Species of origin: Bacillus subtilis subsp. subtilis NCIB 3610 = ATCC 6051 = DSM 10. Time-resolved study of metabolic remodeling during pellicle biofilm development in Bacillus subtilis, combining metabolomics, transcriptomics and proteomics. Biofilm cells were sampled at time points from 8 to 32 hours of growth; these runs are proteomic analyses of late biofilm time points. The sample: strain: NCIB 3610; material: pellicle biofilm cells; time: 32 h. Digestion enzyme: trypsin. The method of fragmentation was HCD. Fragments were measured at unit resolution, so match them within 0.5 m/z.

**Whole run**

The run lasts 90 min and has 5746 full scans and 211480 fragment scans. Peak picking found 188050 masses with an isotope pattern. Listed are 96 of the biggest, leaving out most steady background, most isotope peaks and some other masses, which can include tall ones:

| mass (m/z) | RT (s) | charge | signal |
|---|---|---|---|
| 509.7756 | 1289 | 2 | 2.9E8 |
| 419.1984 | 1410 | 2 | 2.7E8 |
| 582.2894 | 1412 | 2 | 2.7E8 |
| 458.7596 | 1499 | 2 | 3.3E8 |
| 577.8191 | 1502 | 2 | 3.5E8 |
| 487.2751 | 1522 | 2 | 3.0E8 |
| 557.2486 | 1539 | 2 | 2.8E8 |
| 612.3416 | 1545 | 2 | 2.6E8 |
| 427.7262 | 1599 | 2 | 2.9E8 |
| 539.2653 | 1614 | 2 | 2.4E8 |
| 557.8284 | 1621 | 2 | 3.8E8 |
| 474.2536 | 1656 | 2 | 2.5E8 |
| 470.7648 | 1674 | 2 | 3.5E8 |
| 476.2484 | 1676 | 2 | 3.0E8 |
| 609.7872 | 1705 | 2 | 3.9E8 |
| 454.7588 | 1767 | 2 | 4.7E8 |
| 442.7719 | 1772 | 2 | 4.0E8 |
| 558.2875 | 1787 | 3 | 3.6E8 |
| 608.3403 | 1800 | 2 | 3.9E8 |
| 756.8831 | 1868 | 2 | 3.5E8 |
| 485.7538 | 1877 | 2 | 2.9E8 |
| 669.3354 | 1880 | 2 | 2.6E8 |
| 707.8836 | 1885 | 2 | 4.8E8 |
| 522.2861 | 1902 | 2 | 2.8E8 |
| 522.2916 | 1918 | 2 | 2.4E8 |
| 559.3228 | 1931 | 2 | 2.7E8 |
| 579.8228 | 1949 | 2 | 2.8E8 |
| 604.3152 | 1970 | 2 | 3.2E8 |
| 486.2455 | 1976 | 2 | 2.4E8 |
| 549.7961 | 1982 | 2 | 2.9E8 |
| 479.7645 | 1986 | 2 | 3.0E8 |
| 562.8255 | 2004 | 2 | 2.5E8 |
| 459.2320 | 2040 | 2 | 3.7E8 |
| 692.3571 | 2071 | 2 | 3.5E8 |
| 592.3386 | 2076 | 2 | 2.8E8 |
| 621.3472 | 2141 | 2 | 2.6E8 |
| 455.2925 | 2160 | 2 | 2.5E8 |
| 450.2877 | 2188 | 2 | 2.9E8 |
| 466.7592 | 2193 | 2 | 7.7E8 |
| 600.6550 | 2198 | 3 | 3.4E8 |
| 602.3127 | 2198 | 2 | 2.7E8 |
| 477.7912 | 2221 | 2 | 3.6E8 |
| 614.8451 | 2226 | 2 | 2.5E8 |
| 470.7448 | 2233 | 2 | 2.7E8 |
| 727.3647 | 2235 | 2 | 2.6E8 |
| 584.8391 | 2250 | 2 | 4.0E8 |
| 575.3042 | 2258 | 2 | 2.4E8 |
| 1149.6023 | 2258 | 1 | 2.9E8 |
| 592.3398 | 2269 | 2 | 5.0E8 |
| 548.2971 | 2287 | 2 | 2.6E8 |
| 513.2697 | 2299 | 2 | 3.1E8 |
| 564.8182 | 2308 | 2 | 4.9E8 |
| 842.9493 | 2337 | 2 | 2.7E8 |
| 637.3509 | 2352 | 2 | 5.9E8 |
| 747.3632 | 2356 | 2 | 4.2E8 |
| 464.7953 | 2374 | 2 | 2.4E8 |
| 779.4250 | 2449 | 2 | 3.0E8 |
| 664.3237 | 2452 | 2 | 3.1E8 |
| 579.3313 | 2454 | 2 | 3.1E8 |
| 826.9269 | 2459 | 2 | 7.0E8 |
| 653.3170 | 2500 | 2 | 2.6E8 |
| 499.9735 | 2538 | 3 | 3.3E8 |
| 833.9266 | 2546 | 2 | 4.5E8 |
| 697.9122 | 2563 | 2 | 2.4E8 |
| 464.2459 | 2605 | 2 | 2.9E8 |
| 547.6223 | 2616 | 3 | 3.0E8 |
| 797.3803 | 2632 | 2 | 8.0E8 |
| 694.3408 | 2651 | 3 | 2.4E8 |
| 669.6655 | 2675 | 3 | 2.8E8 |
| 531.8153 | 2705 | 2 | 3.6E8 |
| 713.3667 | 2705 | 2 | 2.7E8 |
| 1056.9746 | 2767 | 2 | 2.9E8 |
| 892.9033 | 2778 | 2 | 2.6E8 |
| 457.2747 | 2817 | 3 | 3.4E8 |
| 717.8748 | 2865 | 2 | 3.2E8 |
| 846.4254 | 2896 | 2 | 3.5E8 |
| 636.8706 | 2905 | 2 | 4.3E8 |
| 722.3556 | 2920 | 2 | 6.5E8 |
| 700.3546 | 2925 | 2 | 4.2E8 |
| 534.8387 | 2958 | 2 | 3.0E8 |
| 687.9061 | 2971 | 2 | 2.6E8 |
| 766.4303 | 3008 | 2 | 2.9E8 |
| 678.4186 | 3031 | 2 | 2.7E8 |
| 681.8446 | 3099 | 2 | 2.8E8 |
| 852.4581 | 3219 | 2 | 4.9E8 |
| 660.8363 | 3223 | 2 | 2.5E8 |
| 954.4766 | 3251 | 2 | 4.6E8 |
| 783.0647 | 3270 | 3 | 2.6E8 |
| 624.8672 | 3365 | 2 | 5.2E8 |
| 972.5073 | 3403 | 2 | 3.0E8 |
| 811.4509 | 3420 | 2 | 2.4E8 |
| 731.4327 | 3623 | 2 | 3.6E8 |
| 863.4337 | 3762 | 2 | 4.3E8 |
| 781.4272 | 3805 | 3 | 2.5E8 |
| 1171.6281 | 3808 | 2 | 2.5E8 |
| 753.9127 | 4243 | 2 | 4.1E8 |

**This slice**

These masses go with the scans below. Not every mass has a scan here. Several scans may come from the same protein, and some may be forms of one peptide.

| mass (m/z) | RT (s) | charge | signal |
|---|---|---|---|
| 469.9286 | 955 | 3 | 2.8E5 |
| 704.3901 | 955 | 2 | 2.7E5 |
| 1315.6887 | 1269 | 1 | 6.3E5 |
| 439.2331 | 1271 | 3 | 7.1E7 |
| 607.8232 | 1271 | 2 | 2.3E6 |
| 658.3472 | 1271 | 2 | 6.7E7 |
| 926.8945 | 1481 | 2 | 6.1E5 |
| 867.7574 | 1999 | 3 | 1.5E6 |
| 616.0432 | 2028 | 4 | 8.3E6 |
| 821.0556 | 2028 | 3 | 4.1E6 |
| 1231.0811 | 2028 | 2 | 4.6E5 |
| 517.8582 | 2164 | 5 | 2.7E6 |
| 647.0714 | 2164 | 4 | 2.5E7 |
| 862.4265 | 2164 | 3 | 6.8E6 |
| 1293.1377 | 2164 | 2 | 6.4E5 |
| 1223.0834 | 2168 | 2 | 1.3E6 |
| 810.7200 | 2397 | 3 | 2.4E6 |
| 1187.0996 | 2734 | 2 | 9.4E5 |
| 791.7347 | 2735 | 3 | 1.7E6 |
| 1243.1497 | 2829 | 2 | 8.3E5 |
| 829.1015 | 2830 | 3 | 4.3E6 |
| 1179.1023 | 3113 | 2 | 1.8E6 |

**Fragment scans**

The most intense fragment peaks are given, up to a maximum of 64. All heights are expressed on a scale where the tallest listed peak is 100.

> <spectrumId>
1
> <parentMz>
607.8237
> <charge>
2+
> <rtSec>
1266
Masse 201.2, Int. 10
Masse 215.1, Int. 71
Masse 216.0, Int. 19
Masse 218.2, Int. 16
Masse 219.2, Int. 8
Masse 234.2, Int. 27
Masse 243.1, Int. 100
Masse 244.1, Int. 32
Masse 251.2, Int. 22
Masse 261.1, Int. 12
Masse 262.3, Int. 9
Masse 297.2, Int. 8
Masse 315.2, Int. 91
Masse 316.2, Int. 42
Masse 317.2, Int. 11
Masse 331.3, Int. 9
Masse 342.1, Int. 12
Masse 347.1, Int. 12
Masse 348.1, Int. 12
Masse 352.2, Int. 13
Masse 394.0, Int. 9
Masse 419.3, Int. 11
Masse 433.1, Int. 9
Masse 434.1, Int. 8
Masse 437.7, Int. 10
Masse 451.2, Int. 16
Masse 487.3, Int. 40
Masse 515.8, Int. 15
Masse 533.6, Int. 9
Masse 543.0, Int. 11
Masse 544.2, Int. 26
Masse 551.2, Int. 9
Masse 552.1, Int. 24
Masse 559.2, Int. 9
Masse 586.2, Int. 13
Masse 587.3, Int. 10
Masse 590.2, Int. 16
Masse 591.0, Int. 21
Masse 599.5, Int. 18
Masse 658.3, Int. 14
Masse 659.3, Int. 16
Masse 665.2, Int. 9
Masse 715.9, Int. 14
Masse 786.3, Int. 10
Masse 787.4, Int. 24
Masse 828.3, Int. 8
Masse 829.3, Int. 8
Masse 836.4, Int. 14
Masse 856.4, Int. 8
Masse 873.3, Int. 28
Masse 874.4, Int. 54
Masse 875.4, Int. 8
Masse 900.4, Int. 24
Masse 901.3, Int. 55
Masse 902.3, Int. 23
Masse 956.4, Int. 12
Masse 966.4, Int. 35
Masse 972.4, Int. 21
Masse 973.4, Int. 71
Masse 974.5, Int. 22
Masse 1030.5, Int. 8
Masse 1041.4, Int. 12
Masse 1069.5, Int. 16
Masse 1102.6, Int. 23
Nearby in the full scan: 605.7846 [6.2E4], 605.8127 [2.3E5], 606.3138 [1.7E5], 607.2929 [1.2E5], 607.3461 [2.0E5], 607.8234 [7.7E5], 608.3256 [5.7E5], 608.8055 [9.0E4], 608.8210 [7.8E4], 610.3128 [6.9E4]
Top hit: IEVSAERDPAK, probability 99%
Source protein: Glyceraldehyde-3-phosphate dehydrogenase 1 (gapA, P09124)
Peak identities: 218.2 (y2), 315.2 (y3), 586.2 (y5), 786.3 (y7), 873.3 (y8), 972.4 (y9), 243.1 (b2), 342.1 (b3), 900.4 (b8), 297.2 (y3-H2O), 856.4 (y8-NH3), 215.1 (a2)

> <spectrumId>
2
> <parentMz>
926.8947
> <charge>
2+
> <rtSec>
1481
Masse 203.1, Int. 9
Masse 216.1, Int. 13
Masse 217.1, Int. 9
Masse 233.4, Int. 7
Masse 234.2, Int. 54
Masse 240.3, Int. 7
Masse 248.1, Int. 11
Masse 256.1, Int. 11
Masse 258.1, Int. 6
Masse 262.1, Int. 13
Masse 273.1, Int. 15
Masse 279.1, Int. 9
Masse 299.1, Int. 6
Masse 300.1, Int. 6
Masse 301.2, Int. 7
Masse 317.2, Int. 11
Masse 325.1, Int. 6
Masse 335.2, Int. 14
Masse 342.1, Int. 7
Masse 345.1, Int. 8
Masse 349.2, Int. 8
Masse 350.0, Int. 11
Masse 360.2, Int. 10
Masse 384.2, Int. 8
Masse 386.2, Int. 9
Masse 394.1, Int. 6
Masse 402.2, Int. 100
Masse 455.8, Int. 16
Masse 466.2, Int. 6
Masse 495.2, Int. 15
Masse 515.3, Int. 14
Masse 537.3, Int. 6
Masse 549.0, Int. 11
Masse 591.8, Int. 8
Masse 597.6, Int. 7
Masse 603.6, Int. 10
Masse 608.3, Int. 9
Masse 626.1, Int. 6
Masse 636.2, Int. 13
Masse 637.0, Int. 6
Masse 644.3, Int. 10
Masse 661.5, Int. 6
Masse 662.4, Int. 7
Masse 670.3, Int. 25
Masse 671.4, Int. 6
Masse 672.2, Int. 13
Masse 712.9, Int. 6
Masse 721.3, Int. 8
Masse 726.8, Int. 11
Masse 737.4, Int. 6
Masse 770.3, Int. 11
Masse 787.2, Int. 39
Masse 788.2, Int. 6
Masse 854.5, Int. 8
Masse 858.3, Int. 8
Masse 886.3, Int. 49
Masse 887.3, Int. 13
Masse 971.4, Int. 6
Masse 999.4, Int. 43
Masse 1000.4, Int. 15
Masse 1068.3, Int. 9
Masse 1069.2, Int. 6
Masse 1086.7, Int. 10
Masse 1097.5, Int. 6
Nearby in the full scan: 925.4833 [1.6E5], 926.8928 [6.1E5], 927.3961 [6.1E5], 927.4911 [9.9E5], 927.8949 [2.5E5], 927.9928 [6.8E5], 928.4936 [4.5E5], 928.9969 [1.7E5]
Top hit: YDAANHDVISNASC[Carbamidomethyl]TTN, probability 99%
Source protein: Glyceraldehyde-3-phosphate dehydrogenase 1 (gapA, P09124)
Peak identities: 234.2 (y2), 495.2 (y4), 279.1 (b2), 350.0 (b3), 672.2 (b6), 787.2 (b7), 886.3 (b8), 999.4 (b9), 216.1 (y2-H2O), 770.3 (b7-NH3), 644.3 (a6), 858.3 (a8), 971.4 (a9), 636.2 (b12++ or y6-NH3), 788.2 (b7 iso1), 887.3 (b8 iso1), 1000.4 (b9 iso1)

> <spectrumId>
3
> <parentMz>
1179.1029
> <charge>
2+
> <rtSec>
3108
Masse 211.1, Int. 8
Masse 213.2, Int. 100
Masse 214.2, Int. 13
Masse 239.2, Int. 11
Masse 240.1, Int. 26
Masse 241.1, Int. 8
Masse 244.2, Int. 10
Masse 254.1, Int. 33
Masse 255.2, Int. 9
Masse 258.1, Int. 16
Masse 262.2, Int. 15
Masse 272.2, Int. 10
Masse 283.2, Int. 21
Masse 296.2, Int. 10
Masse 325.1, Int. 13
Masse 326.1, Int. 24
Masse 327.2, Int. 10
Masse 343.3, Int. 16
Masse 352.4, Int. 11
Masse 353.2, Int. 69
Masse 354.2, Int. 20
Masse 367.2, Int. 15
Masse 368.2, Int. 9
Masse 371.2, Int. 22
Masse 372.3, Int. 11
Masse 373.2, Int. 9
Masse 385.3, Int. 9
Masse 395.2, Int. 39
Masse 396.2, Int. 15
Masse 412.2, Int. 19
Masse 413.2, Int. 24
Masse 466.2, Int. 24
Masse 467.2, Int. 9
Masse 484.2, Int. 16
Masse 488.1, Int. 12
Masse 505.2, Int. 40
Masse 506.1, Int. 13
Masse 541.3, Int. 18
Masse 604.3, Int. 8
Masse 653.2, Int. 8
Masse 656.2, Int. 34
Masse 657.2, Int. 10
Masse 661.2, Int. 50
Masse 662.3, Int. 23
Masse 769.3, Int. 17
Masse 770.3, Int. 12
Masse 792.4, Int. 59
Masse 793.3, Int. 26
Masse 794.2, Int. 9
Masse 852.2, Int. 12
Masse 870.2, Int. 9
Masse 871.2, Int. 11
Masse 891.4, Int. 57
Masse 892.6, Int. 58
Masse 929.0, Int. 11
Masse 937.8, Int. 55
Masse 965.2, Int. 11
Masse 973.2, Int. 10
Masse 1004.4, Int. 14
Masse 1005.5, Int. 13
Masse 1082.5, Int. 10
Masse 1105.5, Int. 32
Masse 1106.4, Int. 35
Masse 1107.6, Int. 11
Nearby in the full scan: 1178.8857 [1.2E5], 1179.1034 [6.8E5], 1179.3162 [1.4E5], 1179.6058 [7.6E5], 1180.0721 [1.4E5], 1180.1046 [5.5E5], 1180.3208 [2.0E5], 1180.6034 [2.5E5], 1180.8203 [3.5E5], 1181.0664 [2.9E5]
Top hit: VIISAPANEEDITIVMGVNEDK, probability 99%
Source protein: Glyceraldehyde-3-phosphate dehydrogenase 1 (gapA, P09124)
Peak identities: 262.2 (y2), 505.2 (y4), 604.3 (y5), 661.2 (y6), 792.4 (y7), 891.4 (y8), 1004.4 (y9), 1105.5 (y10), 937.8 (y17++), 213.2 (b2), 326.1 (b3), 413.2 (b4), 484.2 (b5), 395.2 (b4-H2O), 466.2 (b5-H2O), 385.3 (a4), 396.2 (b4-H2O iso1), 467.2 (b5-H2O iso1), 506.1 (y4 iso1), 662.3 (y6 iso1), 793.3 (y7 iso1)

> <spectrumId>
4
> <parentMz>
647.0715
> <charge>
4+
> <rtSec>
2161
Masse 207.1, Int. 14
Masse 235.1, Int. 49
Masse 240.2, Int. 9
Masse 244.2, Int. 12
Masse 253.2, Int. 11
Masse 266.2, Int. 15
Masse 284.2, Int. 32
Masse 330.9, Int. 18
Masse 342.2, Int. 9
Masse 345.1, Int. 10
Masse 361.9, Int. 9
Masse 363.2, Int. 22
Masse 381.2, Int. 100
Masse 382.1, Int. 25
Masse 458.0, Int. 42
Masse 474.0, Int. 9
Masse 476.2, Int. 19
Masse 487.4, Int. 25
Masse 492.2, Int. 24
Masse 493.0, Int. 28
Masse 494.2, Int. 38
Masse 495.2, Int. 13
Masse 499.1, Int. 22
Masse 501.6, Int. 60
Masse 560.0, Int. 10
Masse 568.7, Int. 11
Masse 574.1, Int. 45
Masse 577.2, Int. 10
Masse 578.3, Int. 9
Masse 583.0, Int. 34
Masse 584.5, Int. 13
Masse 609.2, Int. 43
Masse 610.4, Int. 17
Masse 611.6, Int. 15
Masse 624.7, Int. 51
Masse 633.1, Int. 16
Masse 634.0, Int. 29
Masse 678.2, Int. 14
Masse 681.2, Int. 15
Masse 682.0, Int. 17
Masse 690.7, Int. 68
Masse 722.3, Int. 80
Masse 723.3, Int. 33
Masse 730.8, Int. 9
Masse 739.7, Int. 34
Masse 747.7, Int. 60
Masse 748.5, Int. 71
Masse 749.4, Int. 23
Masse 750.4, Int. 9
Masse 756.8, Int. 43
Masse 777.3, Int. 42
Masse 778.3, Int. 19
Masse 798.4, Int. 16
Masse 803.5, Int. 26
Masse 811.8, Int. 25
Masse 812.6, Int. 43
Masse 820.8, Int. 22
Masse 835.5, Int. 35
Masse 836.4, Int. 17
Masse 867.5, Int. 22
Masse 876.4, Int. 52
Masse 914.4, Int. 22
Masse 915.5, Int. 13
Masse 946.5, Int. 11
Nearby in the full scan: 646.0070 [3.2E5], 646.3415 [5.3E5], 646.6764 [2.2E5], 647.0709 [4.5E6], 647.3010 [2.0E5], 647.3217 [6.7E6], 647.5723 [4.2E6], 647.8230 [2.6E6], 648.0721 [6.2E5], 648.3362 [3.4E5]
Top hit: RGMMTTVHSYTNDQQILDLPHK, probability 99%
Source protein: Glyceraldehyde-3-phosphate dehydrogenase 1 (gapA, P09124)
Peak identities: 284.2 (y2), 381.2 (y3), 494.2 (y4), 609.2 (y5), 722.3 (y6), 361.9 (y6++), 835.5 (y7), 345.1 (b3), 476.2 (b4), 577.2 (b5), 678.2 (b6), 777.3 (b7), 914.4 (b8), 458.0 (b8++), 583.0 (b10++), 633.1 (b11++), 690.7 (b12++), 811.8 (b14++), 876.4 (b15++), 363.2 (y3-H2O), 946.5 (y8-NH3), 681.2 (b12-H2O++), 747.7 (b13++ or y19+++), 382.1 (y3 iso1), 495.2 (y4 iso1), 610.4 (y5 iso1), 723.3 (y6 iso1), 778.3 (b7 iso1), 915.5 (b8 iso1)

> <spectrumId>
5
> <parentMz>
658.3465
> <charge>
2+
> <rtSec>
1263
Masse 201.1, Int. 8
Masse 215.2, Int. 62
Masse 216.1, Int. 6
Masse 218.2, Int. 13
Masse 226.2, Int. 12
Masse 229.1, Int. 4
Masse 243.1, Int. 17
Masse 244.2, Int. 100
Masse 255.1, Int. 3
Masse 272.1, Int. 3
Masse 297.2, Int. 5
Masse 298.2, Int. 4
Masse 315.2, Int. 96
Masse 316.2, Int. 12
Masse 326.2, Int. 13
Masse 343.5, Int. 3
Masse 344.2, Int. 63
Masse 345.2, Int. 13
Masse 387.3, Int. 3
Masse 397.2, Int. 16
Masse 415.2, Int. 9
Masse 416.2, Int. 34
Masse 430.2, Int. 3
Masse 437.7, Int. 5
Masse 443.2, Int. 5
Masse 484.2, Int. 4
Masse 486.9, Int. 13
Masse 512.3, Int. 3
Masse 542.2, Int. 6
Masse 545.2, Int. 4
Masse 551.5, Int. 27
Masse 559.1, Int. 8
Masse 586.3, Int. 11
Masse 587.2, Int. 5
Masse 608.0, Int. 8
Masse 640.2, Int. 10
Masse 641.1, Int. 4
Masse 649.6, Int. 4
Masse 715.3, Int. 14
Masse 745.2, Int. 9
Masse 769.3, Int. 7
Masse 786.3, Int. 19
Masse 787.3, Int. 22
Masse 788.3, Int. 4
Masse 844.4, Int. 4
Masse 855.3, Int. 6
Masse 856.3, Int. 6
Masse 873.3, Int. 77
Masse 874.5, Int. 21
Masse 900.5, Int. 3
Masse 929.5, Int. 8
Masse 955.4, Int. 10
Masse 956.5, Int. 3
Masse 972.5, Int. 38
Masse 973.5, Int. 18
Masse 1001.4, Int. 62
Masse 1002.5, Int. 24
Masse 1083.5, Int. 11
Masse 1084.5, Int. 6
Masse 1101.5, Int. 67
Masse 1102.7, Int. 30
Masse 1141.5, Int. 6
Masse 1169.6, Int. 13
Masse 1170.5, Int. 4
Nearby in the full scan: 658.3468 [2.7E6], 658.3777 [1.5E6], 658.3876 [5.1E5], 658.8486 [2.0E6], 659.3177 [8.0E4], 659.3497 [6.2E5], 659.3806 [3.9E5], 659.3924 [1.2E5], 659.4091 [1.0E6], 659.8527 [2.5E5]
Relative to scan 1, the neutral mass is about 101.05 Da heavier. The two peak together, so the shorter may have broken off the longer in the ion source. Recurring here: that scan's y2, y3, y5, y7, y8 and y9. Moved by the same mass: that scan's b2 to 344.2 (b3 here), b3 to 443.2 (b4 here), b8 to 1001.4 (b9 here).
Top hit: TIEVSAERDPAK, probability 99%
Source protein: Glyceraldehyde-3-phosphate dehydrogenase 1 (gapA, P09124)
Peak identities: 218.2 (y2), 315.2 (y3), 430.2 (y4), 586.3 (y5), 715.3 (y6), 786.3 (y7), 873.3 (y8), 972.5 (y9), 486.9 (y9++), 1101.5 (y10), 551.5 (y10++), 608.0 (y11++), 215.2 (b2), 344.2 (b3), 443.2 (b4), 1001.4 (b9), 1169.6 (b11), 201.1 (y2-NH3), 297.2 (y3-H2O), 769.3 (y7-NH3), 955.4 (y9-NH3), 1083.5 (y10-H2O), 326.2 (b3-H2O), 512.3 (b5-H2O), 415.2 (a4), 1141.5 (a11), 587.2 (y5 iso1), 874.5 (y8 iso1), 956.5 (y9-NH3 iso1), 973.5 (y9 iso1), 1002.5 (b9 iso1), 1102.7 (y10 iso1), 1170.5 (b11 iso1)

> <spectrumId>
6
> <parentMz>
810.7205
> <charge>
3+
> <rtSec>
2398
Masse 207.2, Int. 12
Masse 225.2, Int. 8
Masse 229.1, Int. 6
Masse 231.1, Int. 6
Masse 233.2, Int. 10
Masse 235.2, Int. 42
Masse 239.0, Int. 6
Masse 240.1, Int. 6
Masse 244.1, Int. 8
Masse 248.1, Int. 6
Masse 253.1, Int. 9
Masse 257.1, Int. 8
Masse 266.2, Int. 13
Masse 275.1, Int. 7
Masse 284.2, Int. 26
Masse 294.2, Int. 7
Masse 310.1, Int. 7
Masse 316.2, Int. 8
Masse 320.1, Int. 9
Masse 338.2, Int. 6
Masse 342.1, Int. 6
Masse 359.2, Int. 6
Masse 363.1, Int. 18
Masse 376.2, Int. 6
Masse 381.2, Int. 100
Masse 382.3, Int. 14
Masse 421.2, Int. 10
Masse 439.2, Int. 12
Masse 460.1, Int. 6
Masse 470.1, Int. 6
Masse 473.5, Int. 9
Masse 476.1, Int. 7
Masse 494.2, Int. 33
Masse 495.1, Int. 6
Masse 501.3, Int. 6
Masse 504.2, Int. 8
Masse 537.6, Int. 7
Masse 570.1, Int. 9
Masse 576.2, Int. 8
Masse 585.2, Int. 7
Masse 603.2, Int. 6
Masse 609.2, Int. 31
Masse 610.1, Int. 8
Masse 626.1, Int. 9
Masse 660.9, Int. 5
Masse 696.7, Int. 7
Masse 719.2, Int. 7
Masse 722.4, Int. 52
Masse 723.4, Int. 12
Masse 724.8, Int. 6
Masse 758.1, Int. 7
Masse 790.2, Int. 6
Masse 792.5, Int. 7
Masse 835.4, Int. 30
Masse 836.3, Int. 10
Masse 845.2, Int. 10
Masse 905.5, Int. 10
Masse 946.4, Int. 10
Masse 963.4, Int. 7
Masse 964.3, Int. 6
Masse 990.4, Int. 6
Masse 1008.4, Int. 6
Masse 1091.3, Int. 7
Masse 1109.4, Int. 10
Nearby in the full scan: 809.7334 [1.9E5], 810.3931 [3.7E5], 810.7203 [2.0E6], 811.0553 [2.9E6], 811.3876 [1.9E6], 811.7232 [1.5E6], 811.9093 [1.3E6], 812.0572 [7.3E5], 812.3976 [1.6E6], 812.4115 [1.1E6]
Compared with scan 4, this peptide measures about 155.12 Da lighter. Shared peaks include scan 4's y2, y3, y4, y5, y6 and y7.
Top hit: GMMTTVHSYTN[Deamidated]DQQILDLPHK, probability 50% / GMMTTVHSYTNDQ[Deamidated]QILDLPHK, probability 25% / GMMTTVHSYTNDQQ[Deamidated]ILDLPHK, probability 10% / GMMTTVHSYTNDQQILDLPHK with an M+1 precursor, probability 5%
Source protein: Glyceraldehyde-3-phosphate dehydrogenase 1 (gapA, P09124)
Peak identities (top candidate): 284.2 (y2), 381.2 (y3), 494.2 (y4), 609.2 (y5), 722.4 (y6), 835.4 (y7), 963.4 (y8), 905.5 (y15++), 320.1 (b3), 421.2 (b4), 845.2 (b8), 1008.4 (b9), 1109.4 (b10), 363.1 (y3-H2O), 504.2 (b5-H2O), 603.2 (b6-H2O), 990.4 (b9-H2O), 382.3 (y3 iso1), 495.1 (y4 iso1), 610.1 (y5 iso1), 723.4 (y6 iso1), 836.3 (y7 iso1)

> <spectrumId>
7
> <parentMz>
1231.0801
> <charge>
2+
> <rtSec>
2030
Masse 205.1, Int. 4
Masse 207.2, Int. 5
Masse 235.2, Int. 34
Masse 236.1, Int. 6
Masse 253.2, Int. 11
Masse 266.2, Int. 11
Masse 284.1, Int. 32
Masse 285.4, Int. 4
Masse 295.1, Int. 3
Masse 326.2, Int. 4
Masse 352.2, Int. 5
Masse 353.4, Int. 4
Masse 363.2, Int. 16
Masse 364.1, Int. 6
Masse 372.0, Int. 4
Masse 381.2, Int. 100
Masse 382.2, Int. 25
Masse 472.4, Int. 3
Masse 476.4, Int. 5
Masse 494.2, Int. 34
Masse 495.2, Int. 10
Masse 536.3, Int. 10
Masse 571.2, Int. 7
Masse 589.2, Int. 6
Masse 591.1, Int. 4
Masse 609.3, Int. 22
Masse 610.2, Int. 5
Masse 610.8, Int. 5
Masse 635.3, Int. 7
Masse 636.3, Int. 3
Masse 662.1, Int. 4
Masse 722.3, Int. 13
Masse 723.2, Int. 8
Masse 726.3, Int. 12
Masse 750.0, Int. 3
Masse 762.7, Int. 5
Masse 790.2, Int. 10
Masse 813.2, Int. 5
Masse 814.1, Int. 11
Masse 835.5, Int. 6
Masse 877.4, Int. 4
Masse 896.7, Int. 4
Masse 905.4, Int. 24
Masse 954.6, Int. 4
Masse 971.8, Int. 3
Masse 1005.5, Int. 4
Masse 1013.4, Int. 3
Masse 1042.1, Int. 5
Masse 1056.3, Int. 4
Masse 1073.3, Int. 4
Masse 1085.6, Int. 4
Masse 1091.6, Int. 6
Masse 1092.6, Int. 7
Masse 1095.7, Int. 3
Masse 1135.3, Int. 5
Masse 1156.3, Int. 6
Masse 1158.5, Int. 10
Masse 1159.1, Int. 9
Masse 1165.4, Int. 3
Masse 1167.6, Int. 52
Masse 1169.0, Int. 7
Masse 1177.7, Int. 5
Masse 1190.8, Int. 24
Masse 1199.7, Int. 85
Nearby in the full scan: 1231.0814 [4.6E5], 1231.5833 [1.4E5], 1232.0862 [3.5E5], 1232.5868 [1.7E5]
Compared with scan 4, the neutral mass is about 124.11 Da lighter. Shared peaks include scan 4's y2, y3, y4, y5, y6 and y7. Shifted by that mass, divided by the ion's charge: that scan's b4 to 352.2 (b3 here), b8 to 790.2 (b7 here), b15++ to 814.1 (b14++ here).
Top hit: GM[Oxidation]M[Oxidation]TTVHSYTNDQQILDLPHK, probability 99%
Source protein: Glyceraldehyde-3-phosphate dehydrogenase 1 (gapA, P09124)
Peak identities: 284.1 (y2), 381.2 (y3), 494.2 (y4), 609.3 (y5), 722.3 (y6), 835.5 (y7), 1091.6 (y9), 905.4 (y15++), 954.6 (y16++), 205.1 (b2), 352.2 (b3), 790.2 (b7), 877.4 (b8), 814.1 (b14++), 1158.5 (b20++), 266.2 (y2-H2O), 363.2 (y3-H2O), 536.3 (b5-H2O), 635.3 (b6-H2O), 382.2 (y3 iso1), 495.2 (y4 iso1), 610.2 (y5 iso1), 636.3 (b6-H2O iso1), 723.2 (y6 iso1)

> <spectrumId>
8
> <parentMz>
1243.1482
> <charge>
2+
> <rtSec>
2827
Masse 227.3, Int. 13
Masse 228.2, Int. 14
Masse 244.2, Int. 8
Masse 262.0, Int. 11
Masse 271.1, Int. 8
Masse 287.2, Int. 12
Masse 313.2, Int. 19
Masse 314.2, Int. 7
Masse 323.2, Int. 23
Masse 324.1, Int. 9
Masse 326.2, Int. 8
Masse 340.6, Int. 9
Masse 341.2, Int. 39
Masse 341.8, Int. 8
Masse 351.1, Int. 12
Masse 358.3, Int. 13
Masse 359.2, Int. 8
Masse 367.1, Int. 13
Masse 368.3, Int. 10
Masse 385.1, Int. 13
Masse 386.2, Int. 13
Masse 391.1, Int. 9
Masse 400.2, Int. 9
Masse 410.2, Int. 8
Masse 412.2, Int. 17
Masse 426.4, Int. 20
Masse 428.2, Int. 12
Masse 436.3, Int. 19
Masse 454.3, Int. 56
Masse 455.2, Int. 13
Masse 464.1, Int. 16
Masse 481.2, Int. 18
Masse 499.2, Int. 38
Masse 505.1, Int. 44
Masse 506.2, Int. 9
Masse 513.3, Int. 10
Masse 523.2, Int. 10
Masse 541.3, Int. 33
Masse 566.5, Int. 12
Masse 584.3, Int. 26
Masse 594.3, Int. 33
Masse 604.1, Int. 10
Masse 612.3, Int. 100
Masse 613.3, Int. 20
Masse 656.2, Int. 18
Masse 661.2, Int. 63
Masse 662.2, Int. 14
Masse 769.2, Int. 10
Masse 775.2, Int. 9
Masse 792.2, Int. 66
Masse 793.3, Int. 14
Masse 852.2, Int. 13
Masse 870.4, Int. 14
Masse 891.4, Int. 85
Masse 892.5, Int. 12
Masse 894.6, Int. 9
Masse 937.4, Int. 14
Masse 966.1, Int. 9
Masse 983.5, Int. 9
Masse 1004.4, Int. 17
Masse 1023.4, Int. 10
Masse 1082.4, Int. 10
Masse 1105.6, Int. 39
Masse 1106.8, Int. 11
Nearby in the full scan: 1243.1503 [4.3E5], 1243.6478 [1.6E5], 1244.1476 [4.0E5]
Against scan 3, this peptide measures about 128.09 Da heavier. Recurring here: scan 3's y4, y5, y6, y7, y8, y9, y10 and y17++. Moved by the same mass: that scan's b2 to 341.2 (b3 here), b3 to 454.3 (b4 here), b4 to 541.3 (b5 here), b5 to 612.3 (b6 here).
Top hit: KVIISAPANEEDITIVMGVNEDK, probability 99%
Source protein: Glyceraldehyde-3-phosphate dehydrogenase 1 (gapA, P09124)
Peak identities: 262.0 (y2), 391.1 (y3), 505.1 (y4), 604.1 (y5), 661.2 (y6), 792.2 (y7), 891.4 (y8), 1004.4 (y9), 1105.6 (y10), 937.4 (y17++), 228.2 (b2), 341.2 (b3), 454.3 (b4), 541.3 (b5), 612.3 (b6), 894.6 (b9), 1023.4 (b10), 323.2 (b3-H2O), 436.3 (b4-H2O), 523.2 (b5-H2O), 594.3 (b6-H2O), 313.2 (a3), 513.3 (a5), 584.3 (a6), 455.2 (b4 iso1), 506.2 (y4 iso1), 613.3 (b6 iso1), 662.2 (y6 iso1), 793.3 (y7 iso1), 892.5 (y8 iso1), 1106.8 (y10 iso1)

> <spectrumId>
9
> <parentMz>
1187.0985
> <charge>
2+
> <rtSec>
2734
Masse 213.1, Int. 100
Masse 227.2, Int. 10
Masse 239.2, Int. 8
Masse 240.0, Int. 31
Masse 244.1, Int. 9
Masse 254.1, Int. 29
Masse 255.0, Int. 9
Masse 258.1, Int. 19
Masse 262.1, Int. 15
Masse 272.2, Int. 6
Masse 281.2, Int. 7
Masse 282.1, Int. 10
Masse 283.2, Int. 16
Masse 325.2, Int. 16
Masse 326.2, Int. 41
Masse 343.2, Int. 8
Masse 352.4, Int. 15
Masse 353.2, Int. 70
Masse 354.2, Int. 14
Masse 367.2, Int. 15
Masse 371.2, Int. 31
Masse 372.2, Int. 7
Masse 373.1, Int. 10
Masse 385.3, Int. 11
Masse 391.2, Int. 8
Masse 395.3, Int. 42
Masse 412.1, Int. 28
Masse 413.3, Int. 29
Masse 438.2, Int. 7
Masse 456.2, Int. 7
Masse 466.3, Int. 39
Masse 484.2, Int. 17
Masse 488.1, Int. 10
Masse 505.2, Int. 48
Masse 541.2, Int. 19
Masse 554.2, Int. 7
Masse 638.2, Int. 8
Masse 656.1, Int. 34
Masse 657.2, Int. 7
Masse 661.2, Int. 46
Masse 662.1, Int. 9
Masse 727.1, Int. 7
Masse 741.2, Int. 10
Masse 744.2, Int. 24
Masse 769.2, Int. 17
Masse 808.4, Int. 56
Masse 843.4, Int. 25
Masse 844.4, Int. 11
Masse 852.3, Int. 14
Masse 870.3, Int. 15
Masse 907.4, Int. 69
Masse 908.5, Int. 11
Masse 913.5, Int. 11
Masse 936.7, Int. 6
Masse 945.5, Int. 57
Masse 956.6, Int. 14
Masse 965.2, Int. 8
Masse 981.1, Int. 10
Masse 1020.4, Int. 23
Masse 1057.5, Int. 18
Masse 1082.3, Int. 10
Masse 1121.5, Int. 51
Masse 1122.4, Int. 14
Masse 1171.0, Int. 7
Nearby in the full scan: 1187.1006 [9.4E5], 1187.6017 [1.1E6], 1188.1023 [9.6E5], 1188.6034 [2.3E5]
Relative to scan 3, the neutral mass is about 15.99 Da heavier. Shared peaks include that scan's b2, b3, b4, b5, y2, y4 and y6. Shifted by that mass, divided by the ion's charge: that scan's y7 to 808.4, y8 to 907.4, y9 to 1020.4, y10 to 1121.5, y17++ to 945.5.
Top hit: VIISAPANEEDITIVM[Oxidation]GVNEDK, probability 99%
Source protein: Glyceraldehyde-3-phosphate dehydrogenase 1 (gapA, P09124)
Peak identities: 262.1 (y2), 391.2 (y3), 505.2 (y4), 661.2 (y6), 808.4 (y7), 907.4 (y8), 1020.4 (y9), 1121.5 (y10), 945.5 (y17++), 981.1 (y18++), 213.1 (b2), 326.2 (b3), 413.3 (b4), 484.2 (b5), 244.1 (y2-H2O), 373.1 (y3-H2O), 488.1 (y4-NH3), 395.3 (b4-H2O), 466.3 (b5-H2O), 385.3 (a4), 456.2 (a5), 662.1 (y6 iso1), 908.5 (y8 iso1), 1122.4 (y10 iso1)

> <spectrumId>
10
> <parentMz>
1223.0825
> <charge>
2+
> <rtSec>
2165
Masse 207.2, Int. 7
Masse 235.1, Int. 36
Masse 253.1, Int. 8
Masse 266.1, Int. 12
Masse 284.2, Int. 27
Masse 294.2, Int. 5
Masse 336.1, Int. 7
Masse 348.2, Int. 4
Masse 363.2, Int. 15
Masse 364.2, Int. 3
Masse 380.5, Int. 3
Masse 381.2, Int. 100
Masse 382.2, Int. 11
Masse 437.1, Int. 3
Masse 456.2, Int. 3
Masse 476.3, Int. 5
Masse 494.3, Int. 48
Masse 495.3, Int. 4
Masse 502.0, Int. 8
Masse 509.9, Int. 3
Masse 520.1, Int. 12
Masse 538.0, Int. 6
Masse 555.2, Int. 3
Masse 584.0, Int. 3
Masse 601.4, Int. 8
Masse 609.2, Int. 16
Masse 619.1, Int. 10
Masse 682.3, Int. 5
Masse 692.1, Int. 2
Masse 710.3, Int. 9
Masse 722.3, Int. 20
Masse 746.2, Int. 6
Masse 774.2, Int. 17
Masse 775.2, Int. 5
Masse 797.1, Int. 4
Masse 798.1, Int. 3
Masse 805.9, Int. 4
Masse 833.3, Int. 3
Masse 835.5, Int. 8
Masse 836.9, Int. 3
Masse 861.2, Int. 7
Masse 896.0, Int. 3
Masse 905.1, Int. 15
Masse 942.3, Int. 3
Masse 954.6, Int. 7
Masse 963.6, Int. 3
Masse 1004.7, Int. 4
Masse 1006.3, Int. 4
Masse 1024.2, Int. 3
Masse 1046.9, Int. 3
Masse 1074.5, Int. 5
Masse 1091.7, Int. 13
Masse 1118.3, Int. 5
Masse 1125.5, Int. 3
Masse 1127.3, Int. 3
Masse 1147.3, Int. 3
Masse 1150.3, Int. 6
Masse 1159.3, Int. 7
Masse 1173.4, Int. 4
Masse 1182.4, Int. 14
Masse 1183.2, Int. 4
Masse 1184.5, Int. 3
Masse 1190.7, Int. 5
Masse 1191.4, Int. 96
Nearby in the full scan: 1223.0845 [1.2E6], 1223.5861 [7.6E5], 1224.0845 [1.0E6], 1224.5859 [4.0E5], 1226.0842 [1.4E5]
Against scan 7, this peptide measures about 16.00 Da lighter. Recurring here: that scan's y2, y3, y4, y6, y7, y9, y15++ and y16++. Moved by the same mass: that scan's b3 to 336.1, b7 to 774.2, b8 to 861.2.
Top hit: GMM[Oxidation]TTVHSYTNDQQILDLPHK, probability 70% / GM[Oxidation]MTTVHSYTNDQQILDLPHK, probability 30%
The site of the modification is ambiguous.
Source protein: Glyceraldehyde-3-phosphate dehydrogenase 1 (gapA, P09124)
Peak identities (top candidate): 284.2 (y2), 381.2 (y3), 494.3 (y4), 722.3 (y6), 835.5 (y7), 963.6 (y8), 1091.7 (y9), 905.1 (y15++), 954.6 (y16++), 336.1 (b3), 437.1 (b4), 774.2 (b7), 861.2 (b8), 1125.5 (b10), 266.1 (y2-H2O), 363.2 (y3-H2O), 476.3 (y4-H2O), 1074.5 (y9-NH3), 520.1 (b5-H2O), 619.1 (b6-H2O), 1006.3 (b9-H2O), 746.2 (a7), 833.3 (a8), 609.2 (y5 or a6), 382.2 (y3 iso1), 495.3 (y4 iso1), 775.2 (b7 iso1)

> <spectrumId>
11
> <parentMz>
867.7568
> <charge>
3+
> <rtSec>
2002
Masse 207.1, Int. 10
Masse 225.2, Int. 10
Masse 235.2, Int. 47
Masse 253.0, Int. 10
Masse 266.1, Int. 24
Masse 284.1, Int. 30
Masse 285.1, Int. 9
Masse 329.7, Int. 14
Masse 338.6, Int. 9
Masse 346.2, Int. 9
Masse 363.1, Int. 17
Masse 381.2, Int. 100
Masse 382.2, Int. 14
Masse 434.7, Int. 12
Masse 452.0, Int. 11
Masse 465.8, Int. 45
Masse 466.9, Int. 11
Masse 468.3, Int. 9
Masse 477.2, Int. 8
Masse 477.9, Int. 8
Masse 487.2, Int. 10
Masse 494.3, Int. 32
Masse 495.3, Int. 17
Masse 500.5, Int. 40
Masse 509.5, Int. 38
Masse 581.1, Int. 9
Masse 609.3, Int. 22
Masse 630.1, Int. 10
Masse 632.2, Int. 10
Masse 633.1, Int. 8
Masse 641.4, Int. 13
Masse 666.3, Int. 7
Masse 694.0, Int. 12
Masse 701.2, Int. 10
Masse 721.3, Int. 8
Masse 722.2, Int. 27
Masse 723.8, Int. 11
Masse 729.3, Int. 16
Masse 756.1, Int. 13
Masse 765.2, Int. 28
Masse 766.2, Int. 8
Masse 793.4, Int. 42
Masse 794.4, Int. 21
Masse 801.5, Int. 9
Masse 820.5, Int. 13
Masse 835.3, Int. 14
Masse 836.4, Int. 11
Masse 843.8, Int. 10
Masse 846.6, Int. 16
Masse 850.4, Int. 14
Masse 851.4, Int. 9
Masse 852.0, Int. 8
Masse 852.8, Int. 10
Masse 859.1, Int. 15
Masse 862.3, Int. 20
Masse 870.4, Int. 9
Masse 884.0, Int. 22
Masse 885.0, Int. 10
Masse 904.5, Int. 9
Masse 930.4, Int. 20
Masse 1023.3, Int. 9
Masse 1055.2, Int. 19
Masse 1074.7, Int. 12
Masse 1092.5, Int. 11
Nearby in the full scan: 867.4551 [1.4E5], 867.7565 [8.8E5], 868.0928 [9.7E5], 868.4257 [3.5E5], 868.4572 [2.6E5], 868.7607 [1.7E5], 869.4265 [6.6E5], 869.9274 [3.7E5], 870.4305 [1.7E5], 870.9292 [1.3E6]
Relative to scan 4, the neutral mass is about 15.99 Da heavier. Shared peaks include that scan's y2, y3, y4 and y5. Shifted by that mass, divided by the ion's charge: scan 4's b7 to 793.4, b8 to 930.4, b11++ to 641.4, b15++ to 884.0.
Top hit: RGMM[Oxidation]TTVHSYTNDQQILDLPHK, probability 60% / RGM[Oxidation]MTTVHSYTNDQQILDLPHK, probability 40%
The site of the modification is ambiguous.
Source protein: Glyceraldehyde-3-phosphate dehydrogenase 1 (gapA, P09124)
Peak identities (top candidate): 284.1 (y2), 381.2 (y3), 494.3 (y4), 609.3 (y5), 793.4 (b7), 930.4 (b8), 509.5 (b9++), 641.4 (b11++), 756.1 (b13++), 884.0 (b15++), 266.1 (y2-H2O), 363.1 (y3-H2O), 632.2 (b11-H2O++), 666.3 (a6), 465.8 (b8++ or b12+++), 382.2 (y3 iso1), 794.4 (b7 iso1)

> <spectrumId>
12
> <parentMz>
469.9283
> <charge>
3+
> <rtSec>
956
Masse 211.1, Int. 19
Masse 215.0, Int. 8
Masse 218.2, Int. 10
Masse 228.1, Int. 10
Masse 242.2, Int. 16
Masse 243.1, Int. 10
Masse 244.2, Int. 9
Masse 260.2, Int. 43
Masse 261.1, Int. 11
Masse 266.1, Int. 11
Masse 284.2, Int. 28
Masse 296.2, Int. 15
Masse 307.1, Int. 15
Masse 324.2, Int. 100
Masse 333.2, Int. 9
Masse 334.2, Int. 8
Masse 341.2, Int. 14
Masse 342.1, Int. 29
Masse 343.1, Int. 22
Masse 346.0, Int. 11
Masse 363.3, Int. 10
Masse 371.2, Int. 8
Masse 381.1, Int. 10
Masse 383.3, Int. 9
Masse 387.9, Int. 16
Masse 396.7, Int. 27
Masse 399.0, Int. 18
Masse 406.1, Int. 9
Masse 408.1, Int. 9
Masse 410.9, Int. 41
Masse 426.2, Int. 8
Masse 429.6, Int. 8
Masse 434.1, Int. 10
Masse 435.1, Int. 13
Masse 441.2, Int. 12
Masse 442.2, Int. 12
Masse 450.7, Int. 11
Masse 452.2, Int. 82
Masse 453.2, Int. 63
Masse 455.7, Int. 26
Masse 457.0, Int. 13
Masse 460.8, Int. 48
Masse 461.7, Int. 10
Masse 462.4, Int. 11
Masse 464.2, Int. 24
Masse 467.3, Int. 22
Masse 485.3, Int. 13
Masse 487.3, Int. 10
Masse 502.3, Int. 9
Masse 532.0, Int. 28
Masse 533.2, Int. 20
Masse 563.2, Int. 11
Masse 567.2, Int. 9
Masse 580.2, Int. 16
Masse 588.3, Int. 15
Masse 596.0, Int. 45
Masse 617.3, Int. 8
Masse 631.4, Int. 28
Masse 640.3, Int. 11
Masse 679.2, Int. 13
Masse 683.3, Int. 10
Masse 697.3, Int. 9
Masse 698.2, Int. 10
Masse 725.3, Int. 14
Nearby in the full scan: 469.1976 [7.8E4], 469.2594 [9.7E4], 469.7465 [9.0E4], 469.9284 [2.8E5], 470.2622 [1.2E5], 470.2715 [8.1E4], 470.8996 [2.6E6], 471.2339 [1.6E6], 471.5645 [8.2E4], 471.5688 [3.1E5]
Top hit: RADAAK[Butyryl]HLEAGAK, probability 90%
Source protein: Glyceraldehyde-3-phosphate dehydrogenase 1 (gapA, P09124)
Peak identities: 218.2 (y2), 588.3 (y6), 725.3 (y7), 363.3 (y7++), 462.4 (y8++), 228.1 (b2), 485.3 (b5), 683.3 (b6), 410.9 (b7++), 532.0 (b9++), 596.0 (b11++), 631.4 (b12++), 467.3 (b8++ or b5-H2O)

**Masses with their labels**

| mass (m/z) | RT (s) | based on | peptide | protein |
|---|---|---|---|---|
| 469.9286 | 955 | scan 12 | RADAAK[Butyryl]HLEAGAK | gapA |
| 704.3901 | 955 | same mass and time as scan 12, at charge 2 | RADAAK[Butyryl]HLEAGAK | gapA |
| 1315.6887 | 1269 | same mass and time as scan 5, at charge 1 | TIEVSAERDPAK | gapA |
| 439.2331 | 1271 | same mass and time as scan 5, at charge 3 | TIEVSAERDPAK | gapA |
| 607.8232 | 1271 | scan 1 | IEVSAERDPAK | gapA |
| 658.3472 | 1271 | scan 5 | TIEVSAERDPAK | gapA |
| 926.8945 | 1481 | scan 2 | YDAANHDVISNASC[Carbamidomethyl]TTN | gapA |
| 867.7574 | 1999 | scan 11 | RGMM[Oxidation]TTVHSYTNDQQILDLPHK (site uncertain) | gapA |
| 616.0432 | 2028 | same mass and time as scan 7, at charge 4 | GM[Oxidation]M[Oxidation]TTVHSYTNDQQILDLPHK | gapA |
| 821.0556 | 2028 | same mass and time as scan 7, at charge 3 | GM[Oxidation]M[Oxidation]TTVHSYTNDQQILDLPHK | gapA |
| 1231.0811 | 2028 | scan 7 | GM[Oxidation]M[Oxidation]TTVHSYTNDQQILDLPHK | gapA |
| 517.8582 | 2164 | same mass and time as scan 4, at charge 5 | RGMMTTVHSYTNDQQILDLPHK | gapA |
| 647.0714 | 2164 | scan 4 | RGMMTTVHSYTNDQQILDLPHK | gapA |
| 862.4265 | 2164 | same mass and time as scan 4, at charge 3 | RGMMTTVHSYTNDQQILDLPHK | gapA |
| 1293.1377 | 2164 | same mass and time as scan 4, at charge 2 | RGMMTTVHSYTNDQQILDLPHK | gapA |
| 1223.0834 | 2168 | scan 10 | GMM[Oxidation]TTVHSYTNDQQILDLPHK (site uncertain) | gapA |
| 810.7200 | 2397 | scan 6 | GMMTTVHSYTN[Deamidated]DQQILDLPHK (modification uncertain) | gapA |
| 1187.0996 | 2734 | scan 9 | VIISAPANEEDITIVM[Oxidation]GVNEDK | gapA |
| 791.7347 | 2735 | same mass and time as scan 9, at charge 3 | VIISAPANEEDITIVM[Oxidation]GVNEDK | gapA |
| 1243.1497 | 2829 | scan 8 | KVIISAPANEEDITIVMGVNEDK | gapA |
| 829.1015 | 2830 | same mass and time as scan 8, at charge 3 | KVIISAPANEEDITIVMGVNEDK | gapA |
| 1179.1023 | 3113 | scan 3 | VIISAPANEEDITIVMGVNEDK | gapA |

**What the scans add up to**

- Scans 1, 2, 3, 4, 5, 6, 7, 8, 9, 10, 11 and 12: 8 peptides of Glyceraldehyde-3-phosphate dehydrogenase 1 (gapA, P09124). These scans cover residues 71-82, 103-155 and 172-193 of its 335 residues.